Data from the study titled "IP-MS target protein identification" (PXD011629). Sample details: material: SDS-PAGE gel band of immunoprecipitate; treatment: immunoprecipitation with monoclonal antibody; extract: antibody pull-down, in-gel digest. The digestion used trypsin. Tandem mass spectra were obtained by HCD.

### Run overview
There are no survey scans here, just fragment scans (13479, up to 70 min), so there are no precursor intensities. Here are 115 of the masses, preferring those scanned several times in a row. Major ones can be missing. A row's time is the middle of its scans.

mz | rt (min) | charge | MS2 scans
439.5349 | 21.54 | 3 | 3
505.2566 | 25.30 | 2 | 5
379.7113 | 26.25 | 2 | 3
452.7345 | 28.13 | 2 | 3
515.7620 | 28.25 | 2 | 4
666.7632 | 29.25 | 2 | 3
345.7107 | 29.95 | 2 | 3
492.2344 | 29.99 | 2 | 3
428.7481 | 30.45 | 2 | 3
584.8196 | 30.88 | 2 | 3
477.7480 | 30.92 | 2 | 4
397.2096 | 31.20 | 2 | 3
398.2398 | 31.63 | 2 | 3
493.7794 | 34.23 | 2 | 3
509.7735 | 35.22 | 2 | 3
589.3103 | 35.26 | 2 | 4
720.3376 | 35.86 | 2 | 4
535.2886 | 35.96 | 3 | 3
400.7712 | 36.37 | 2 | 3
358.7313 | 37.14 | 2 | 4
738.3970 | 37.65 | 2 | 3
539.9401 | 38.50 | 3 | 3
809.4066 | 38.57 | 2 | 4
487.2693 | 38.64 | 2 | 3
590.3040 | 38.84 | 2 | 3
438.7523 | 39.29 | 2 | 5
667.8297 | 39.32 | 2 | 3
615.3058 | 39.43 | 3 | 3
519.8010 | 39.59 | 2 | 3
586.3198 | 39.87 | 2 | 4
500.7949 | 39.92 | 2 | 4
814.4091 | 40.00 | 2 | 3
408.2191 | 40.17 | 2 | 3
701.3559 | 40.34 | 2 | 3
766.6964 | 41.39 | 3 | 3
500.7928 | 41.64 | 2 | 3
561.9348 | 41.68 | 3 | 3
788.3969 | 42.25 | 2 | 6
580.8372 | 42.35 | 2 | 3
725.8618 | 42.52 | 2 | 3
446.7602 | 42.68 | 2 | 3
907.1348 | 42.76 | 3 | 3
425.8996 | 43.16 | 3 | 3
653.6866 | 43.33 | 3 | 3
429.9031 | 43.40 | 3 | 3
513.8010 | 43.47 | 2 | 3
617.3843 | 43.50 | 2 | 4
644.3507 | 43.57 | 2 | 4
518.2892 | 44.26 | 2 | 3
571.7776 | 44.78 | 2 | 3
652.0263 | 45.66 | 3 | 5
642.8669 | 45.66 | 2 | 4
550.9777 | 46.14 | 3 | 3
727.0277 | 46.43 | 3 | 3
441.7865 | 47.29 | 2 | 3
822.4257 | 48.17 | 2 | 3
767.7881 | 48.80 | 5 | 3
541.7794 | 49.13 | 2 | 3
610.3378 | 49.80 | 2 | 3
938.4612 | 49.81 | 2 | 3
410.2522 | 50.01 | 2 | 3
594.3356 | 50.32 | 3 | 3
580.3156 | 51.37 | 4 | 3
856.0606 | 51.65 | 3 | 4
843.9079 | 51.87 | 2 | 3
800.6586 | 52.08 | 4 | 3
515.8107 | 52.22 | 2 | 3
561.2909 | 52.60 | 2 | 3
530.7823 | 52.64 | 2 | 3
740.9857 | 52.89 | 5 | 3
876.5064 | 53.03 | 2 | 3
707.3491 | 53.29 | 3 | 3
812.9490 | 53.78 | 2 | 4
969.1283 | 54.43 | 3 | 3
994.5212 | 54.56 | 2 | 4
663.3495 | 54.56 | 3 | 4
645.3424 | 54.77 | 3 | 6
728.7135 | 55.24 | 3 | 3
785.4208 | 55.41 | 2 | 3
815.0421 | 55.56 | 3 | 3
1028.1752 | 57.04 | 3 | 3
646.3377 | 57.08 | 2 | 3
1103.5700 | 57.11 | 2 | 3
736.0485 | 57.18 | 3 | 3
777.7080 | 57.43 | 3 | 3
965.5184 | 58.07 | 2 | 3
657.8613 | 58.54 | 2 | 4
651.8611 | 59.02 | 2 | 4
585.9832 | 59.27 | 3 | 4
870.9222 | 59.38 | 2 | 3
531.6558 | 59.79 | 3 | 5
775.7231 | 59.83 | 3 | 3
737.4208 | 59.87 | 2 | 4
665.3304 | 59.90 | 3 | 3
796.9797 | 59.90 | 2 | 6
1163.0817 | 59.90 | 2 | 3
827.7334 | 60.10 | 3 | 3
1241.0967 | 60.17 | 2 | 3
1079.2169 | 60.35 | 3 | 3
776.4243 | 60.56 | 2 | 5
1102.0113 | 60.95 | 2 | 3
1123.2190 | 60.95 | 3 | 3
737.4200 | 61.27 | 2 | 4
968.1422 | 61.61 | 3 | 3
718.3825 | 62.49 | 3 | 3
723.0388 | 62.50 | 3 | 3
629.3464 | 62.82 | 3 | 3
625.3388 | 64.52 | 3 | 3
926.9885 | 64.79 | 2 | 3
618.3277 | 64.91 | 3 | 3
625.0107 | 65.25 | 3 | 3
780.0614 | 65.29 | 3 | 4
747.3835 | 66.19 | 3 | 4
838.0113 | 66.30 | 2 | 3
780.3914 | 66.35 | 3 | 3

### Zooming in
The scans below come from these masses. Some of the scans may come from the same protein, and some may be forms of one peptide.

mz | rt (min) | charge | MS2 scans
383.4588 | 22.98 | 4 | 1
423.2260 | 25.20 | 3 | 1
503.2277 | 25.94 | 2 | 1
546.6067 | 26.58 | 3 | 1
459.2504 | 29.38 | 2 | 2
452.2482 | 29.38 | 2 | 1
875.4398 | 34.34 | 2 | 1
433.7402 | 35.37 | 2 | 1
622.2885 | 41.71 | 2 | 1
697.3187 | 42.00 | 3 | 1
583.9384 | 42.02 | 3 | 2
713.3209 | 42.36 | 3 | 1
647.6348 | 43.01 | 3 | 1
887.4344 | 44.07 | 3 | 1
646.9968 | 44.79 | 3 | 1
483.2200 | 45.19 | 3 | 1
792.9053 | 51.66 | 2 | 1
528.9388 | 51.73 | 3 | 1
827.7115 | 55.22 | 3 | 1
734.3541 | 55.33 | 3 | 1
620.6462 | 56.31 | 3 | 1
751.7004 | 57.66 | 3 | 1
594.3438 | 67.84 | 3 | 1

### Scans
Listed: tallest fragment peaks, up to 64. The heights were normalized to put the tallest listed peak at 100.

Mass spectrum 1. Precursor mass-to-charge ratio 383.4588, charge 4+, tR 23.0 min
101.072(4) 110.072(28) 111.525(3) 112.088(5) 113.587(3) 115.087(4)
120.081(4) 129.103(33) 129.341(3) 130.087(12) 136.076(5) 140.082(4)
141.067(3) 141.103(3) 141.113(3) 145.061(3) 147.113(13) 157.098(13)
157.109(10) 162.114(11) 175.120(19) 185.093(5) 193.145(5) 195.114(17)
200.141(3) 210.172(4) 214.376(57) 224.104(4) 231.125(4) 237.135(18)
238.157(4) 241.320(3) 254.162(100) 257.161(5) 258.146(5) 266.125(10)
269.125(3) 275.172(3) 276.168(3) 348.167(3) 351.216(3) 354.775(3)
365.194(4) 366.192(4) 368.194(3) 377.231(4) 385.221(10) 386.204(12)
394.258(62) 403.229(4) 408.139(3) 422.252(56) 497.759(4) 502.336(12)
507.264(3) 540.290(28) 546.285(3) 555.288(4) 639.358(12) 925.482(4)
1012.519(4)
Ion assignments: 147.113 [y1 +K], 275.172 [y2 +Q], 403.229 [y3 +Q], 540.290 [y4 +H], 639.358 [y5 +V], 925.482 [y8 +GTQ], 1012.519 [y9 +S], 555.288 [y10^2 +P], 254.162 [b2 +RP], 351.216 [b3 +P], 422.252 [b4 +A], 129.103 [y1-H2O], 130.087 [y1-NH3], 257.161 [y2-H2O], 258.146 [y2-NH3], 385.221 [y3-H2O], 386.204 [y3-NH3], 497.759 [y9-H2O^2], 546.285 [y10-H2O^2], 237.135 [b2-NH3], 394.258 [a4], 145.061 [int(SG)], 157.098 [int(PS-CO)], 185.093 [int(PS)], 195.114 [int(PP)], 266.125 [int(HQ)], 365.194 [int(QVH)], 101.072 [imm(Q)], 110.072 [imm(H)], 112.088 [imm(R-NH3)]
Best hit: RPPAPSGTQVHQQK
P(correct): 99%
Protein: T-cell surface antigen CD2 (CD2, P06729, Homo sapiens)

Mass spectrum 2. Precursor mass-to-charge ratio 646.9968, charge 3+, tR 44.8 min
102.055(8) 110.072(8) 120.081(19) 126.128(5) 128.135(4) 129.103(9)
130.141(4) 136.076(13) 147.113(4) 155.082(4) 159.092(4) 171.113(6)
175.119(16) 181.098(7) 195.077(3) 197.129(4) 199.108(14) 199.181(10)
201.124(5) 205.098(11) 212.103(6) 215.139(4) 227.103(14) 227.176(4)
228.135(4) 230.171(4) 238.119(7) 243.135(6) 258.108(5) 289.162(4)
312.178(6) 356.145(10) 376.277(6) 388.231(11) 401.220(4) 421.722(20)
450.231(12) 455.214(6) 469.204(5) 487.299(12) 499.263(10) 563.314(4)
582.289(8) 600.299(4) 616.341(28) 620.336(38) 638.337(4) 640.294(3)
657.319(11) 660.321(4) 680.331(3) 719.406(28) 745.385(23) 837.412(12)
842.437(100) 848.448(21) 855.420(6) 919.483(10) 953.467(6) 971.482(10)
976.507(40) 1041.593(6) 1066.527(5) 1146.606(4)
Ion assignments: 175.119 [y1 +R], 289.162 [y2 +N], 388.231 [y3 +V], 487.299 [y4 +V], 616.341 [y5 +E], 745.385 [y6 +E], 842.437 [y7 +P], 421.722 [y7^2], 971.482 [y8 +E], 212.103 [b2 +NP], 600.299 [b6], 657.319 [b7 +G], 855.420 [b9 +PT], 953.467 [y8-H2O], 195.077 [b2-NH3], 469.204 [b5-H2O], 582.289 [b6-H2O], 640.294 [b7-NH3], 837.412 [b9-H2O], 155.082 [int(GP)], 171.113 [int(LG)], 181.098 [int(PT-H2O)], 197.129 [int(TL-H2O)], 199.108 [int(PT)], 201.124 [int(SL)], 215.139 [int(TL)], 227.103 [int(EP)], 243.135 [int(LE)], 356.145 [int(EPE)], 455.214 [int(PEEV)], 102.055 [imm(E)]
Best hit: NPSTSLGPTLEPEEVVNR
P(correct): 99%
Protein: Estradiol 17-beta-dehydrogenase 11 (HSD17B11, Q8NBQ5, Homo sapiens)

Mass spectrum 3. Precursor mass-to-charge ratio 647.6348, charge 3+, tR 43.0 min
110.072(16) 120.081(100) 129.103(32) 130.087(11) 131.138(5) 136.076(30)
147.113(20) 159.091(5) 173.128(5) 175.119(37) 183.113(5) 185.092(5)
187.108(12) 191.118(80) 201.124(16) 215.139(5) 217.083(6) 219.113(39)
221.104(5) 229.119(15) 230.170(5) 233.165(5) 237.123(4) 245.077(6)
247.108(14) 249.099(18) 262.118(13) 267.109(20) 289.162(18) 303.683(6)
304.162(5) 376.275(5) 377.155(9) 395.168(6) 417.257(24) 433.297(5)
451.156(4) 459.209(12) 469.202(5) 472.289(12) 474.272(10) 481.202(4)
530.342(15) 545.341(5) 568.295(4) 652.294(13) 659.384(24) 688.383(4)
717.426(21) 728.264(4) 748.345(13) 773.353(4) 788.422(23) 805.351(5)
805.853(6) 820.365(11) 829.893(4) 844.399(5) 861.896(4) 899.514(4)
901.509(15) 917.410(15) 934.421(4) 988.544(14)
Ion assignments: 175.119 [y1 +R], 289.162 [y2 +N], 417.257 [y3 +K], 530.342 [y4 +I], 659.384 [y5 +E], 788.422 [y6 +E], 901.509 [y7 +L], 988.544 [y8 +S], 568.295 [y9^2 +M(ox)], 805.351 [y13^2], 861.896 [y14^2 +L], 219.113 [b2 +AF], 773.353 [y13-CH4SO^2], 829.893 [y14-CH4SO^2], 191.118 [a2], 173.128 [int(SL-CO)], 183.113 [int(SL-H2O)], 201.124 [int(SL)], 217.083 [int(DE-CO)], 229.119 [int(LD)], 245.077 [int(DE)], 459.209 [int(SLEE)], 120.081 [imm(F)], 805.853 [y13^2 13C]
Best hit: AFLDEDDM(ox)SLEEIKNR
P(correct): 99%
Protein: Ankyrin repeat and LEM domain-containing protein 2 (ANKLE2, Q86XL3, Homo sapiens)

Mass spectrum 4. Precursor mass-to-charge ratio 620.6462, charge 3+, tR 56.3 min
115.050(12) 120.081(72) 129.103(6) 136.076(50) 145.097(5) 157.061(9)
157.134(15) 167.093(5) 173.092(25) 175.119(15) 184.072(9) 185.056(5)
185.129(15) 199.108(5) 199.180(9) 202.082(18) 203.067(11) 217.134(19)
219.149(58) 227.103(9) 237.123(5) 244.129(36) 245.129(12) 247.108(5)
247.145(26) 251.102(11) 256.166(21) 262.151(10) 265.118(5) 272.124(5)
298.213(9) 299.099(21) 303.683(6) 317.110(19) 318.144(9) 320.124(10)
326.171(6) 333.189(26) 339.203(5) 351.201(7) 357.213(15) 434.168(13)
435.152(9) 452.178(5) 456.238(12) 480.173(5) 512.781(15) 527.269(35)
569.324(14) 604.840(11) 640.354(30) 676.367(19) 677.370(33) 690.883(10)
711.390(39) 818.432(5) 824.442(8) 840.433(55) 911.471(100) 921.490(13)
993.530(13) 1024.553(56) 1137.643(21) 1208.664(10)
Ion assignments: 175.119 [y1 +R], 824.442 [y7], 911.471 [y8 +S], 456.238 [y8^2], 1024.553 [y9 +I], 512.781 [y9^2], 1137.643 [y10 +I], 569.324 [y10^2], 1208.664 [y11 +A], 604.840 [y11^2], 120.081 [imm(F)], 136.076 [imm(Y)]
Best hit: M(ox)LFDEAIISASSYQLR
P(correct): 90%
Protein: ATP-dependent DNA helicase (pif1_149, A0A3L6EMJ3, Zea mays)

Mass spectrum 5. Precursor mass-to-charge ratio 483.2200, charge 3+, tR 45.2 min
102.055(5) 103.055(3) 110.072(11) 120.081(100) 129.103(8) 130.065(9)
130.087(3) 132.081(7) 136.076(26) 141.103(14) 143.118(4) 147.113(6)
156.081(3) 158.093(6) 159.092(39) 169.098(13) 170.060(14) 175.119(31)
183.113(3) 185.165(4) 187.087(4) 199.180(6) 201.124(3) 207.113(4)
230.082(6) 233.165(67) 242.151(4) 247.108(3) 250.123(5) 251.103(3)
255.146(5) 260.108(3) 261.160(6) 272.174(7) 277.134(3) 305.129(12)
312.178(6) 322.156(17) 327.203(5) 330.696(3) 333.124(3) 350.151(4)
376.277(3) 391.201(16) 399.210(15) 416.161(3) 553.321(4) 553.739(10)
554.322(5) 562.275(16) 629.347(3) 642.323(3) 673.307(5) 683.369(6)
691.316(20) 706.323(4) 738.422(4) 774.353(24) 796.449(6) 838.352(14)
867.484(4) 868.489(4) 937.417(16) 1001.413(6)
Ion assignments: 175.119 [y1 +R], 312.178 [y2 +H], 399.210 [y3 +S], 562.275 [y4 +Y], 691.316 [y5 +E], 838.352 [y6 +M(ox)], 1001.413 [y7 +Y], 261.160 [b2 +FI], 158.093 [y1-NH3], 673.307 [y5-H2O], 774.353 [y6-CH4SO], 937.417 [y7-CH4SO], 233.165 [a2], 251.103 [int(YS)], 322.156 [int(WY-CO)], 350.151 [int(WY)], 102.055 [imm(E)], 110.072 [imm(H)], 120.081 [imm(F)], 136.076 [imm(Y)], 159.092 [imm(W)]
Best hit: FIWYM(ox)EYSHR
P(correct): 99%
Protein: Heme A synthase COX15 (COX15, Q7KZN9, Homo sapiens)

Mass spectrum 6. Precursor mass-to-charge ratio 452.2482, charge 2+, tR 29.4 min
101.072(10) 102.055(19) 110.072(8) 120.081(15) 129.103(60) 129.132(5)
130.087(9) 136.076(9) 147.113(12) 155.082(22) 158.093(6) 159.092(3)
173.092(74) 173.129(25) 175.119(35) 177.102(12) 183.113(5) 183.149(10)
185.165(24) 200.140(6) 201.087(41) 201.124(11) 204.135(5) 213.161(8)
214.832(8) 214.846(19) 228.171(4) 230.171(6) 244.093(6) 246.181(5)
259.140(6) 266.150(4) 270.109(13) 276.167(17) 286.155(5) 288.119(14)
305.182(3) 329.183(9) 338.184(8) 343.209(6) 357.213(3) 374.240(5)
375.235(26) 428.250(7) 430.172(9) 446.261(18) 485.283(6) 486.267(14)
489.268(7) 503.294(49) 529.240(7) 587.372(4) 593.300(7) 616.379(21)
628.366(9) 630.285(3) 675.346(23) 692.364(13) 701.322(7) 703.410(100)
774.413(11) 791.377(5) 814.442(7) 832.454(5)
Ion assignments: 175.119 [y1 +R], 276.167 [y2 +T], 375.235 [y3 +V], 503.294 [y4 +Q], 616.379 [y5 +L], 703.410 [y6 +S], 832.454 [y7 +E], 201.087 [b2 +AE], 288.119 [b3 +S], 158.093 [y1-NH3], 259.140 [y2-NH3], 485.283 [y4-H2O], 486.267 [y4-NH3], 814.442 [y7-H2O], 270.109 [b3-H2O], 173.092 [a2], 173.129 [int(SL-CO)], 183.113 [int(SL-H2O)], 201.124 [int(SL)], 329.183 [int(SLQ)], 428.250 [int(SLQV)], 101.072 [imm(Q)], 102.055 [imm(E)]
Best hit: AESLQVTR
P(correct): 99%
Protein: Vesicle-fusing ATPase (NSF, P46459, Homo sapiens)

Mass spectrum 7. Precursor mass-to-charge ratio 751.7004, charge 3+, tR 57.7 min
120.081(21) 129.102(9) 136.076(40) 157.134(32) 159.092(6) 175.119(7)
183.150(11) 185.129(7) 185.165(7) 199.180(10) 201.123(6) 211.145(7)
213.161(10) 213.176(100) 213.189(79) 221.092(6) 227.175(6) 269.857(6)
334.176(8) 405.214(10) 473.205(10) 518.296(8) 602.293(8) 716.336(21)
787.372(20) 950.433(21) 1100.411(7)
Ion assignments: 175.119 [y1 +R], 602.293 [y4 +YYT], 716.336 [y5 +N], 787.372 [y6 +A], 950.433 [y7 +Y], 185.129 [b2 +AI], 405.214 [b4 +GY], 518.296 [b5 +L], 157.134 [a2], 334.176 [int(IGY)], 473.205 [int(PLM(ox)D)], 136.076 [imm(Y)]
Best hit: AIGYLIPLM(ox)DAEYANYYTR
P(correct): 90%
Protein: Splicing factor 3B subunit 1 (SF3B1, O75533, Homo sapiens)

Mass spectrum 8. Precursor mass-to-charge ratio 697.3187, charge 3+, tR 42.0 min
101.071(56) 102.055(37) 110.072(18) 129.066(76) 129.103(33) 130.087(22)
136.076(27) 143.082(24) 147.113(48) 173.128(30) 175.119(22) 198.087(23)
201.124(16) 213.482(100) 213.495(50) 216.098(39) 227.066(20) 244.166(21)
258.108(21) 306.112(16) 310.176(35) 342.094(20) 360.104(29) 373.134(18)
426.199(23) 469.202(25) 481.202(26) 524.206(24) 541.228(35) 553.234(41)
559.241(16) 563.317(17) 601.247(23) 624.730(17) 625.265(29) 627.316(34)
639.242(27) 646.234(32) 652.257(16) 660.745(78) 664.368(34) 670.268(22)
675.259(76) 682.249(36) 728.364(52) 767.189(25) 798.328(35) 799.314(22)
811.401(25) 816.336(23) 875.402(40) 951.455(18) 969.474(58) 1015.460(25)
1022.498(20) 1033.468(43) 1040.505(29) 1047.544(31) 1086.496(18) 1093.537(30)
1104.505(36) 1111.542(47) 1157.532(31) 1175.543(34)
Ion assignments: 147.113 [y1 +K], 310.176 [y2 +Y], 627.316 [y5 +GM(ox)L], 728.364 [y6 +T], 875.402 [y7 +M(ox)], 1033.468 [y9 +GT], 1104.505 [y10 +A], 1175.543 [y11 +A], 129.066 [b2 +GA], 258.108 [b3 +E], 373.134 [b4 +D], 601.247 [b6 +DL], 816.336 [b8 +NT], 129.103 [y1-H2O], 130.087 [y1-NH3], 563.317 [y5-CH4SO], 664.368 [y6-CH4SO], 811.401 [y7-CH4SO], 969.474 [y9-CH4SO], 1015.460 [y9-H2O], 1040.505 [y10-CH4SO], 1086.496 [y10-H2O], 1111.542 [y11-CH4SO], 1157.532 [y11-H2O], 798.328 [b8-H2O], 799.314 [b8-NH3], 101.071 [a2], 306.112 [int(GTM(ox))], 342.094 [int(EDD-H2O)], 360.104 [int(EDD)], 102.055 [imm(E)], 136.076 [imm(Y)]
Best hit: GAEDDLNTVAAGTM(ox)TGM(ox)LYK
P(correct): 99%
Protein: Mitochondrial import inner membrane translocase subunit Tim23 (TIMM23, O14925, Homo sapiens) (or a close relative)

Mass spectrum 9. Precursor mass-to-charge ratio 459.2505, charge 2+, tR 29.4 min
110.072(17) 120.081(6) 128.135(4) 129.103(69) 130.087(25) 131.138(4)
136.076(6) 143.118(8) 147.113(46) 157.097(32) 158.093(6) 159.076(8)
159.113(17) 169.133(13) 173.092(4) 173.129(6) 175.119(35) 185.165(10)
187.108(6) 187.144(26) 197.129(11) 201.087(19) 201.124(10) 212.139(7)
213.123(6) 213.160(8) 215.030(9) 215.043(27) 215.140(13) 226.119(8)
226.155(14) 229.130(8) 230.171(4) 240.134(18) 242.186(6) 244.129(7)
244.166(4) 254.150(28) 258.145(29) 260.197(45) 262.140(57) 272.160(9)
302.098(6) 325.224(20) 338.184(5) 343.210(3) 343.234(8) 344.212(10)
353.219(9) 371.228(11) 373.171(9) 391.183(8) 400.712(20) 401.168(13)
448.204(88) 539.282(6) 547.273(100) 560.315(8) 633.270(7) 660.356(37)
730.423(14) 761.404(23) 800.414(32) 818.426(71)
Ion assignments: 147.113 [y1 +K], 262.140 [y2 +D], 391.183 [y3 +E], 448.204 [y4 +G], 547.273 [y5 +V], 660.356 [y6 +L], 761.404 [y7 +T], 818.426 [y8 +G], 157.097 [b2 +VG], 258.145 [b3 +T], 371.228 [b4 +L], 130.087 [y1-NH3], 244.129 [y2-H2O], 373.171 [y3-H2O], 800.414 [y8-H2O], 400.712 [y8-H2O^2], 240.134 [b3-H2O], 353.219 [b4-H2O], 129.103 [a2], 343.234 [a4], 159.076 [int(GT)], 185.165 [int(LV-CO)], 187.144 [int(TL-CO)], 197.129 [int(TL-H2O)], 213.160 [int(LV)], 215.140 [int(TL)], 254.150 [int(GTL-H2O)], 272.160 [int(GTL)], 302.098 [int(GED)], 401.168 [int(VGED)]
Best hit: VGTLVGEDK
P(correct): 99%
Protein: NADH dehydrogenase [ubiquinone] 1 alpha subcomplex subunit 12 (NDUFA12, Q9UI09, Homo sapiens)

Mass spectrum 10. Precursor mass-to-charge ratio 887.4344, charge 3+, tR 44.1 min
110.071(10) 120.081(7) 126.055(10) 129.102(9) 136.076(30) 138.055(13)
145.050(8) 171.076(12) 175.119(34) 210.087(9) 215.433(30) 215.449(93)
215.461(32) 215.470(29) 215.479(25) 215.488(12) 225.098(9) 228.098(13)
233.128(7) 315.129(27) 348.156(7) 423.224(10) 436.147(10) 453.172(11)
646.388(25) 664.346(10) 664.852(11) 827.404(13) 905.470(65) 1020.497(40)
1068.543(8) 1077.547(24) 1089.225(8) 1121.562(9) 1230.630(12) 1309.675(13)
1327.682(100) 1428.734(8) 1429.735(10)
Ion assignments: 175.119 [y1 +R], 646.388 [y6], 905.470 [y9 +GSD], 1020.497 [y10 +N(deam)], 1230.630 [y12 +PI], 1327.682 [y13 +P], 664.346 [y13^2], 1428.734 [y14 +T], 1077.547 [y21^2], 1309.675 [y13-H2O], 1068.543 [y21-H2O^2], 228.098 [b3-H2O], 315.129 [b4-H2O], 225.098 [int(SH)], 348.156 [int(SPY)], 423.224 [int(PPIN(deam))], 110.071 [imm(H)], 136.076 [imm(Y)], 664.852 [y13^2 13C], 1429.735 [y14 13C]
Best hit: GSTSSSPYVAASHTPPIN(deam)GSDSILGTR
P(correct): 90%
Protein: Transcription factor 12 (TCF12, Q99081, Homo sapiens)

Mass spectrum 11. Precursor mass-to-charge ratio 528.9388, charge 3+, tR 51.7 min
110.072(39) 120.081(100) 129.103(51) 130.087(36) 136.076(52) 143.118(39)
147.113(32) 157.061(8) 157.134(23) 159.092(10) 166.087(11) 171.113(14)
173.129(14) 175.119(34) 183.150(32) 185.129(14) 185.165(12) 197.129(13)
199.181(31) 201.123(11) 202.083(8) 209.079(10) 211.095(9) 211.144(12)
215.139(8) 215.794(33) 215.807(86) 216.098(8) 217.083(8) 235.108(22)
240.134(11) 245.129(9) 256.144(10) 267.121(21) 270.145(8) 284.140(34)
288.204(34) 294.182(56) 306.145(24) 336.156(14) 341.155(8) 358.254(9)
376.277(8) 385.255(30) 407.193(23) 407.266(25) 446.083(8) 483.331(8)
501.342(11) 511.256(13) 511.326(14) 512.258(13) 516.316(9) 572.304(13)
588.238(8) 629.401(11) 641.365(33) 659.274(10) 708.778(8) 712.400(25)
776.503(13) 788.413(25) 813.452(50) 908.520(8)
Ion assignments: 147.113 [y1 +K], 294.182 [y2 +F], 407.266 [y3 +L], 641.365 [y5 +YA], 712.400 [y6 +A], 813.452 [y7 +T], 202.083 [b2 +NS], 588.238 [b6], 659.274 [b7 +A], 129.103 [y1-H2O], 130.087 [y1-NH3], 908.520 [y8-H2O], 306.145 [int(AYA)], 336.156 [int(TAY)], 407.193 [int(TAYA)], 120.081 [imm(F)], 136.076 [imm(Y)]
Best hit: NSQSGNALTAYALFK
P(correct): 99%
Protein: Protein FAM210A (FAM210A, Q96ND0, Homo sapiens)

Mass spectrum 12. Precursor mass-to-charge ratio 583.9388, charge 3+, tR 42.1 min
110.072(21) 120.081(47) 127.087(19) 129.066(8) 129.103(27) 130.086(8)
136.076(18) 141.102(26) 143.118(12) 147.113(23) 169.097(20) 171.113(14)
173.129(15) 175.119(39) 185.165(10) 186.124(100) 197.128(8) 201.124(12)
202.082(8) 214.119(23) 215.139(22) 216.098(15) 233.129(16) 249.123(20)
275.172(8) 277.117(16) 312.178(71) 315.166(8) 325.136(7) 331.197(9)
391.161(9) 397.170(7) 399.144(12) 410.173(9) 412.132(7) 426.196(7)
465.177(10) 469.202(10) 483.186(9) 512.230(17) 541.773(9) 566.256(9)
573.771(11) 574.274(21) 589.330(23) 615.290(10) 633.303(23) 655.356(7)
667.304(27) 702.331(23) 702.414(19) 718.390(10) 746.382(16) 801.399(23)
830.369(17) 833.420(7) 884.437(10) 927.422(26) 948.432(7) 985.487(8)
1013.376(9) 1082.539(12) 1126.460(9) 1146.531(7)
Ion assignments: 175.119 [y1 +R], 312.178 [y2 +H], 574.274 [y4 +FD], 702.331 [y5 +Q], 801.399 [y6 +V], 948.432 [y7 +M(ox)], 1146.531 [y9 +PT], 573.771 [y9^2], 214.119 [b2 +NV], 884.437 [y7-CH4SO], 985.487 [y8-CH4SO], 1082.539 [y9-CH4SO], 541.773 [y9-CH4SO^2], 186.124 [a2], 391.161 [int(FEN)], 110.072 [imm(H)], 120.081 [imm(F)]
Best hit: NVFENPTM(ox)VQFDHR
P(correct): 99%
Protein: Heme A synthase COX15 (COX15, Q7KZN9, Homo sapiens)

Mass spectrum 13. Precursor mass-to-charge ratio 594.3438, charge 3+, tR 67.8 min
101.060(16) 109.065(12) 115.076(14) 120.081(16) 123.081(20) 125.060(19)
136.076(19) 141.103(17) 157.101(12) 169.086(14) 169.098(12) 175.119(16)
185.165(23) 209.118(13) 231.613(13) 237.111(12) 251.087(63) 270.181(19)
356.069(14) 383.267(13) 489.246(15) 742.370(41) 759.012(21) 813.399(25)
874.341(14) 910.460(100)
Ion assignments: 175.119 [y1 +R], 742.370 [y5], 813.399 [y6 +A], 910.460 [y7 +P], 270.181 [b3 +LVG], 383.267 [b4 +L], 185.165 [a2], 141.103 [int(PA-CO)], 169.098 [int(PA)], 120.081 [imm(F)], 136.076 [imm(Y)]
Best hit: LVGLVYILPAAYFWR
P(correct): 90%
Protein: Heme A synthase COX15 (COX15, Q7KZN9, Homo sapiens)

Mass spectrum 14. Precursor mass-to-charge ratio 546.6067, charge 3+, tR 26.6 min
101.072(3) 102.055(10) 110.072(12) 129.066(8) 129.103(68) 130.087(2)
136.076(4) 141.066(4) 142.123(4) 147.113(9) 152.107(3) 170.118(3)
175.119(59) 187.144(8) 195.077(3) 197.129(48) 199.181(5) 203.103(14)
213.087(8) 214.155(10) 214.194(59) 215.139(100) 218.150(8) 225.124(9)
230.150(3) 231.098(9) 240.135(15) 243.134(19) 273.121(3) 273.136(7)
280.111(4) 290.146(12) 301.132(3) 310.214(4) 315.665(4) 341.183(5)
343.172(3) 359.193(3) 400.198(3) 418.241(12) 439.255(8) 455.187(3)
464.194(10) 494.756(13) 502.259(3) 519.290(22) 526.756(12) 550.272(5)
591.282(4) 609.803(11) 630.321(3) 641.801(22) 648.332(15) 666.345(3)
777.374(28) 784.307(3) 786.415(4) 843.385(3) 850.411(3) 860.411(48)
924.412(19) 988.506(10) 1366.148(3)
Ion assignments: 175.119 [y1 +R], 290.146 [y2 +D], 418.241 [y3 +K], 519.290 [y4 +T], 648.332 [y5 +E], 777.374 [y6 +E], 924.412 [y7 +M(ox)], 526.756 [y8^2 +K], 591.282 [y9^2 +E], 641.801 [y10^2 +T], 243.134 [b2 +EL], 273.121 [y2-NH3], 502.259 [y4-NH3], 630.321 [y5-H2O], 315.665 [y5-H2O^2], 860.411 [y7-CH4SO], 988.506 [y8-CH4SO], 494.756 [y8-CH4SO^2], 609.803 [y10-CH4SO^2], 225.124 [b2-H2O], 439.255 [b4-H2O], 102.055 [a1], 215.139 [a2], 203.103 [int(TE-CO)], 213.087 [int(TE-H2O)], 230.150 [int(TK)], 231.098 [int(TE)], 341.183 [int(TEK-H2O)], 359.193 [int(TEK)]
Best hit: ELITEKM(ox)EETKDR
P(correct): 99%
Protein: Protein FAM210A (FAM210A, Q96ND0, Homo sapiens)

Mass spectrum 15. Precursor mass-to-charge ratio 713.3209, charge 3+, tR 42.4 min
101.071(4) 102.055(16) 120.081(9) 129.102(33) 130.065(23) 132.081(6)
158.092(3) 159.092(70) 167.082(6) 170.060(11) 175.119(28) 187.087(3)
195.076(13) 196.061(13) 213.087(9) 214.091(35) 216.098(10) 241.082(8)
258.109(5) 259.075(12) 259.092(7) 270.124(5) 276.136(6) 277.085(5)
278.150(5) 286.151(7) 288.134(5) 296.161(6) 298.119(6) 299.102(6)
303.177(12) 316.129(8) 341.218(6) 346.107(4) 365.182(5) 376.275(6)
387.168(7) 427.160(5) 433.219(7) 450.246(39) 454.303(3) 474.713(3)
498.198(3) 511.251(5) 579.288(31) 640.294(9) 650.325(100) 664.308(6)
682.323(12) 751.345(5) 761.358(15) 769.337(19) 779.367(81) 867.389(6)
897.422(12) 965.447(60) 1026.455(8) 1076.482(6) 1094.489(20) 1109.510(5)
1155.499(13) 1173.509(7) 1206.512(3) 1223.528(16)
Ion assignments: 175.119 [y1 +R], 303.177 [y2 +Q], 450.246 [y3 +F], 579.288 [y4 +E], 650.325 [y5 +A], 779.367 [y6 +E], 965.447 [y7 +W], 1094.489 [y8 +E], 1223.528 [y9 +E], 867.389 [y14^2], 277.085 [b2 +EM(ox)], 1173.509 [b10], 158.092 [y1-NH3], 286.151 [y2-NH3], 433.219 [y3-NH3], 761.358 [y6-H2O], 474.713 [y7-NH3^2], 1076.482 [y8-H2O], 1206.512 [y9-NH3], 213.087 [b2-CH4SO], 259.075 [b2-H2O], 387.168 [b3-H2O], 682.323 [b6-H2O], 1026.455 [b9-H2O], 1109.510 [b10-CH4SO], 1155.499 [b10-H2O], 102.055 [a1], 216.098 [int(SQ)], 241.082 [int(EE-H2O)], 258.109 [int(QE)], 259.092 [int(EE)], 276.136 [int(M(ox)K)], 278.150 [int(PPT-H2O)], 288.134 [int(EW-CO)], 296.161 [int(PPT)], 298.119 [int(EW-H2O)], 316.129 [int(EW)], 511.251 [int(PPTSQ)], 640.294 [int(PPTSQE)], 101.071 [imm(Q)], 120.081 [imm(F)], 159.092 [imm(W)]
Best hit: EM(ox)KPPTSQEEWEAEFQR
P(correct): 99%
Protein: Heme A synthase COX15 (COX15, Q7KZN9, Homo sapiens)

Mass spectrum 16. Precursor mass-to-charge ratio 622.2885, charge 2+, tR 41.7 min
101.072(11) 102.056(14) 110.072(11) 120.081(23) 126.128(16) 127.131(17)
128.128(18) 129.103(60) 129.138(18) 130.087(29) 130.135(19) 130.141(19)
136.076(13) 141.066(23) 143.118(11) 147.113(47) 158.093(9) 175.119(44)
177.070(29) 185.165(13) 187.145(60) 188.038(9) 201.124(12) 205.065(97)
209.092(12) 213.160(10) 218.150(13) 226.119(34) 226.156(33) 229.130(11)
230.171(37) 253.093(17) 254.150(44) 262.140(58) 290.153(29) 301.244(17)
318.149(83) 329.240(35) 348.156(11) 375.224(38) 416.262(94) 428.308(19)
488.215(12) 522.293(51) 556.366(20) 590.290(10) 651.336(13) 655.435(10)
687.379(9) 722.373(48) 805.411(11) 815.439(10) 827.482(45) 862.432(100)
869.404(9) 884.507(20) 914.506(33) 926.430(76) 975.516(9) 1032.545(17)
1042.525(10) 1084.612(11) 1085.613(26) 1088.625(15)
Ion assignments: 147.113 [y1 +K], 262.140 [y2 +D], 375.224 [y3 +L], 522.293 [y4 +F], 651.336 [y5 +E], 722.373 [y6 +A], 869.404 [y7 +M(ox)], 926.430 [y8 +G], 205.065 [b2 +M(ox)G], 318.149 [b3 +I], 129.103 [y1-H2O], 130.087 [y1-NH3], 805.411 [y7-CH4SO], 862.432 [y8-CH4SO], 975.516 [y9-CH4SO], 141.066 [b2-CH4SO], 254.150 [b3-CH4SO], 177.070 [a2], 290.153 [a3], 590.290 [prec-CH4SO^2], 348.156 [int(AEF)], 102.056 [imm(E)], 120.081 [imm(F)]
Best hit: M(ox)GIGM(ox)AEFLDK
P(correct): 99%
Protein: Squalene synthase (FDFT1, P37268, Homo sapiens)

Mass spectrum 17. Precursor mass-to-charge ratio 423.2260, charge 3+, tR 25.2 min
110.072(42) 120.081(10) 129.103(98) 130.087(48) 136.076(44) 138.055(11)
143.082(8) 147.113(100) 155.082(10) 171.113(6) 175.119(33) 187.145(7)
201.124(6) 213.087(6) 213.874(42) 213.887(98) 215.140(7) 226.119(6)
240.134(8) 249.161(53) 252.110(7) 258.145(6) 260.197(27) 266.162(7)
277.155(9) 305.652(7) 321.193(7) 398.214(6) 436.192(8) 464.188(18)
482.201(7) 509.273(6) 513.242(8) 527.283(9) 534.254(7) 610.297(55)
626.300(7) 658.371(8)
Ion assignments: 147.113 [y1 +K], 398.214 [y3 +NH], 513.242 [y4 +D], 610.297 [y5 +P], 305.652 [y5^2], 258.145 [b2 +EK], 658.371 [b6], 129.103 [y1-H2O], 130.087 [y1-NH3], 266.162 [y2-H2O], 240.134 [b2-H2O], 527.283 [b5-H2O], 464.188 [int(PDNH)], 110.072 [imm(H)]
Best hit: EKVTSLPDNHK
P(correct): 99%
Protein: m-AAA protease-interacting protein 1, mitochondrial (MAIP1, Q8WWC4, Homo sapiens)

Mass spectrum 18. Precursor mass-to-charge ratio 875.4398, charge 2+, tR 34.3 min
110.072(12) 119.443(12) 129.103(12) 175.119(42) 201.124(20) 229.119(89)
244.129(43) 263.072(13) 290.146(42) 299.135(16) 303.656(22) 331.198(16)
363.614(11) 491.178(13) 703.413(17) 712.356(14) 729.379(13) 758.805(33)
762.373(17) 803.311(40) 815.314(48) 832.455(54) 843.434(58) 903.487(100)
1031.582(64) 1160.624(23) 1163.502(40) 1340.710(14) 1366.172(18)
Compared with scan 6, the neutral mass is about 846.38 Da heavier. The peaks in common include that scan's y1, y6 and y7.
Ion assignments: 175.119 [y1 +R], 703.413 [y6], 832.455 [y7 +E], 903.487 [y8 +A], 1031.582 [y9 +K], 1160.624 [y10 +E], 229.119 [b2 +VE], 201.124 [a2], 263.072 [int(DM(ox))], 491.178 [int(EVDM(ox))]
Best hit: VEVDM(ox)EKAESLQVTR
P(correct): 99%
Protein: Vesicle-fusing ATPase (NSF, P46459, Homo sapiens)

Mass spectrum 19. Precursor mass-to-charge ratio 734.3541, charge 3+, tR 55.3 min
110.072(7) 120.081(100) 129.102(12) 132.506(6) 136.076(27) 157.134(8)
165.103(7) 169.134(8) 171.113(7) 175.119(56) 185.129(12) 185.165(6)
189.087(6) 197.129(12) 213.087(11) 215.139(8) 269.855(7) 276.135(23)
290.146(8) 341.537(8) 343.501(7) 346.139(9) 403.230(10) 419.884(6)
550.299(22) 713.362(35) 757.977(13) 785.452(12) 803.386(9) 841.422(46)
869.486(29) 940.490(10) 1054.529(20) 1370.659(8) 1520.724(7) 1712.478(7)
Ion assignments: 175.119 [y1 +R], 290.146 [y2 +D], 403.230 [y3 +L], 550.299 [y4 +F], 713.362 [y5 +Y], 841.422 [y6 +Q], 940.490 [y7 +V], 1054.529 [y8 +N], 1370.659 [y11 +TSQ], 346.139 [b3-H2O], 189.087 [a2], 169.134 [int(PV-CO)], 197.129 [int(PV)], 213.087 [int(DP)], 120.081 [imm(F)], 136.076 [imm(Y)]
Best hit: ESFGVDPVTSQNVQYFLDR
P(correct): 99%
Protein: [Pyruvate dehydrogenase (acetyl-transferring)] kinase isozyme 1, mitochondrial (PDK1, Q15118, Homo sapiens)

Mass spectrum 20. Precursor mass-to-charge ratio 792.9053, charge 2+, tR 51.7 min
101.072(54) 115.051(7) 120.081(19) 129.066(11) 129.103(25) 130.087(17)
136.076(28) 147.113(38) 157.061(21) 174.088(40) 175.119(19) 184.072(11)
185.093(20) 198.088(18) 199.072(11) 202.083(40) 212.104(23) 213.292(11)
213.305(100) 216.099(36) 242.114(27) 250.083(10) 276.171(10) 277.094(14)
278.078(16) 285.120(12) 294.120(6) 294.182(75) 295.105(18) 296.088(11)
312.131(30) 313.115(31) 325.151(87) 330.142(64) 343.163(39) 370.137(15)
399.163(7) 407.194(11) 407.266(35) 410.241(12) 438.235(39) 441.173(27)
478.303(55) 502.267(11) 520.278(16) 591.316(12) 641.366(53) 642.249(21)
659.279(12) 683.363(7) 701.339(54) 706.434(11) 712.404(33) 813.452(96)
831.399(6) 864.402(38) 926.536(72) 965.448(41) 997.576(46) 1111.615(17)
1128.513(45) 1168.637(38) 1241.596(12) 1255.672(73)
Same neutral mass as scan 11, in a different charge state and at about the same time. The peaks in common include that scan's b2, b7, y1, y2, y3, y5, y6 and y7.
Ion assignments: 147.113 [y1 +K], 294.182 [y2 +F], 407.266 [y3 +L], 478.303 [y4 +A], 641.366 [y5 +Y], 712.404 [y6 +A], 813.452 [y7 +T], 926.536 [y8 +L], 997.576 [y9 +A], 1111.615 [y10 +N], 1168.637 [y11 +G], 1255.672 [y12 +S], 202.083 [b2 +NS], 330.142 [b3 +Q], 659.279 [b7], 129.103 [y1-H2O], 130.087 [y1-NH3], 276.171 [y2-H2O], 683.363 [y13-H2O^2], 184.072 [b2-H2O], 312.131 [b3-H2O], 313.115 [b3-NH3], 399.163 [b4-H2O], 642.249 [b7-NH3], 174.088 [a2], 198.088 [int(SQ-H2O)], 216.099 [int(SQ)], 407.194 [int(TAYA)], 101.072 [imm(Q)], 120.081 [imm(F)], 136.076 [imm(Y)]
Best hit: NSQSGNALTAYALFK
P(correct): 99%
Protein: Protein FAM210A (FAM210A, Q96ND0, Homo sapiens)

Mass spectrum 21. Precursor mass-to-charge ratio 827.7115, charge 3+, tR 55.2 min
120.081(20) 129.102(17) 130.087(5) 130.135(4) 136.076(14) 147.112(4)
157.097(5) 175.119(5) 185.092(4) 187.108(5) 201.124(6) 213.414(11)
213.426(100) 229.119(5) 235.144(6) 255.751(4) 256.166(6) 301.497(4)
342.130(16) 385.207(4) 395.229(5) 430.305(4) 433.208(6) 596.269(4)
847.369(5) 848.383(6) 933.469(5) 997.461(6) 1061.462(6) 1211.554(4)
Ion assignments: 147.112 [y1 +K], 395.229 [y3 +FT], 847.369 [y7], 1061.462 [y9 +DV], 157.097 [b2 +GV], 256.166 [b3 +V], 385.207 [b4 +E], 130.087 [y1-NH3], 997.461 [y9-CH4SO], 1211.554 [y11-CH4SO], 129.102 [a2], 342.130 [int(DPE)], 433.208 [int(FGLD)], 120.081 [imm(F)], 136.076 [imm(Y)]
Best hit: GVVEYFGLDPEDVDVM(ox)M(ox)GTFTK
P(correct): 90%
Protein: Serine palmitoyltransferase 2 (SPTLC2, O15270, Homo sapiens)

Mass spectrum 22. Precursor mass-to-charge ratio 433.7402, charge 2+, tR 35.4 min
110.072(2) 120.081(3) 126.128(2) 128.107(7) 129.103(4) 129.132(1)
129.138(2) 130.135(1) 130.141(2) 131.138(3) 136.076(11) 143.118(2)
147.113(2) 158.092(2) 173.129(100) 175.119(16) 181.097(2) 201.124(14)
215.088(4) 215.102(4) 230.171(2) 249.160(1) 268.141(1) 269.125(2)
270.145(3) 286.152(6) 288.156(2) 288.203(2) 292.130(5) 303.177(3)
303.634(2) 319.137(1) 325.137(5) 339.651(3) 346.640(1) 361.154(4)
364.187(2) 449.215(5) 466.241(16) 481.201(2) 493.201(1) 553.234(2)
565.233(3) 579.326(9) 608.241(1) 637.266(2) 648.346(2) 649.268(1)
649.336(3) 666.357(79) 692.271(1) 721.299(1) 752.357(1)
Ion assignments: 175.119 [y1 +R], 303.177 [y2 +Q], 466.241 [y3 +Y], 579.326 [y4 +L], 666.357 [y5 +S], 201.124 [b2 +SI], 288.156 [b3 +S], 158.092 [y1-NH3], 286.152 [y2-NH3], 449.215 [y3-NH3], 648.346 [y5-H2O], 649.336 [y5-NH3], 270.145 [b3-H2O], 173.129 [a2], 292.130 [int(YQ)], 364.187 [int(SLY)], 136.076 [imm(Y)]
Best hit: SISLYQR
P(correct): 99%
Protein: Protein FAM210A (FAM210A, Q96ND0, Homo sapiens)

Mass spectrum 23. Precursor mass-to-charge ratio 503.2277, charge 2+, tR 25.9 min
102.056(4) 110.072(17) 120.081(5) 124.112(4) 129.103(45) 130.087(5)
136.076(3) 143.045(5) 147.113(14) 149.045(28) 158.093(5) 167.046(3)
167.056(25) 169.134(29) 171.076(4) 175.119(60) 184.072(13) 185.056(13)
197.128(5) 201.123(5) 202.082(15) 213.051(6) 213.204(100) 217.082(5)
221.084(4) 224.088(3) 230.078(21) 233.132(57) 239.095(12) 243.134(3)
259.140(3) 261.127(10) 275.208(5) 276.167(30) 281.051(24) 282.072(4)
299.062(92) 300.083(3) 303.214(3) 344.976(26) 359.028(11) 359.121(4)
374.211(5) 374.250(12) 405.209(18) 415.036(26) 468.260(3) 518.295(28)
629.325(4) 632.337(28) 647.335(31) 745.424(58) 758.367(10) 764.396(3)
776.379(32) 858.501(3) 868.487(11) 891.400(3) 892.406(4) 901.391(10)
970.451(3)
Ion assignments: 175.119 [y1 +R], 276.167 [y2 +T], 405.209 [y3 +E], 518.295 [y4 +L], 647.335 [y5 +E], 776.379 [y6 +E], 891.400 [y7 +D], 230.078 [b2 +ND], 359.121 [b3 +E], 158.093 [y1-NH3], 259.140 [y2-NH3], 629.325 [y5-H2O], 758.367 [y6-H2O], 213.051 [b2-NH3], 202.082 [a2], 102.056 [imm(E)]
Best hit: NDEELETR
P(correct): 99%
Protein: T-cell surface antigen CD2 (CD2, P06729, Homo sapiens)

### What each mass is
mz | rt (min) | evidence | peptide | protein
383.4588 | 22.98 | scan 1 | RPPAPSGTQVHQQK | CD2
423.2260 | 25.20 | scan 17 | EKVTSLPDNHK | MAIP1
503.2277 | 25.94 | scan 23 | NDEELETR | CD2
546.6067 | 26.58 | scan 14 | ELITEKM(ox)EETKDR | FAM210A
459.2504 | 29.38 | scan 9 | VGTLVGEDK | NDUFA12
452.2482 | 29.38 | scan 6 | AESLQVTR | NSF
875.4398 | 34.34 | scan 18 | VEVDM(ox)EKAESLQVTR | NSF
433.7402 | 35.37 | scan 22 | SISLYQR | FAM210A
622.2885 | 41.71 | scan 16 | M(ox)GIGM(ox)AEFLDK | FDFT1
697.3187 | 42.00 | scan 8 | GAEDDLNTVAAGTM(ox)TGM(ox)LYK | TIMM23 (or a close relative)
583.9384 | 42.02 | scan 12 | NVFENPTM(ox)VQFDHR | COX15
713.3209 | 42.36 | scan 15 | EM(ox)KPPTSQEEWEAEFQR | COX15
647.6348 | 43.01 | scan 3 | AFLDEDDM(ox)SLEEIKNR | ANKLE2
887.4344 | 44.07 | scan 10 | GSTSSSPYVAASHTPPIN(deam)GSDSILGTR | TCF12
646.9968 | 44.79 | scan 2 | NPSTSLGPTLEPEEVVNR | HSD17B11
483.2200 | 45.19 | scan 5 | FIWYM(ox)EYSHR | COX15
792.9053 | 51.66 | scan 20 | NSQSGNALTAYALFK | FAM210A
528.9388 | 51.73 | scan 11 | NSQSGNALTAYALFK | FAM210A
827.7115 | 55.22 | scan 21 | GVVEYFGLDPEDVDVM(ox)M(ox)GTFTK | SPTLC2
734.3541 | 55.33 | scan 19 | ESFGVDPVTSQNVQYFLDR | PDK1
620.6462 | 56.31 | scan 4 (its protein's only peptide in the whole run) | M(ox)LFDEAIISASSYQLR | ATP-dependent DNA helicase (A0A3L6EMJ3) (rests on one peptide)
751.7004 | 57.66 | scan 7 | AIGYLIPLM(ox)DAEYANYYTR | SF3B1
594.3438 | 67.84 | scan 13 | LVGLVYILPAAYFWR | COX15

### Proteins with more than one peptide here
- Scans 1 and 23: 2 peptides of T-cell surface antigen CD2 (CD2, P06729, Homo sapiens). These scans cover residues 245-252 and 311-324 of its 351 residues.
- Scans 5, 12, 13 and 15: 4 peptides of Heme A synthase COX15 (COX15, Q7KZN9, Homo sapiens). These scans cover residues 107-123, 144-153, 158-172 and 314-327 of its 410 residues.
- Scans 6 and 18: 2 peptides of Vesicle-fusing ATPase (NSF, P46459, Homo sapiens). These scans cover residues 463-477 of its 744 residues.
- Scans 11, 14, 20 and 22: 3 peptides of Protein FAM210A (FAM210A, Q96ND0, Homo sapiens). These scans cover residues 119-125, 181-195 and 241-253 of its 272 residues.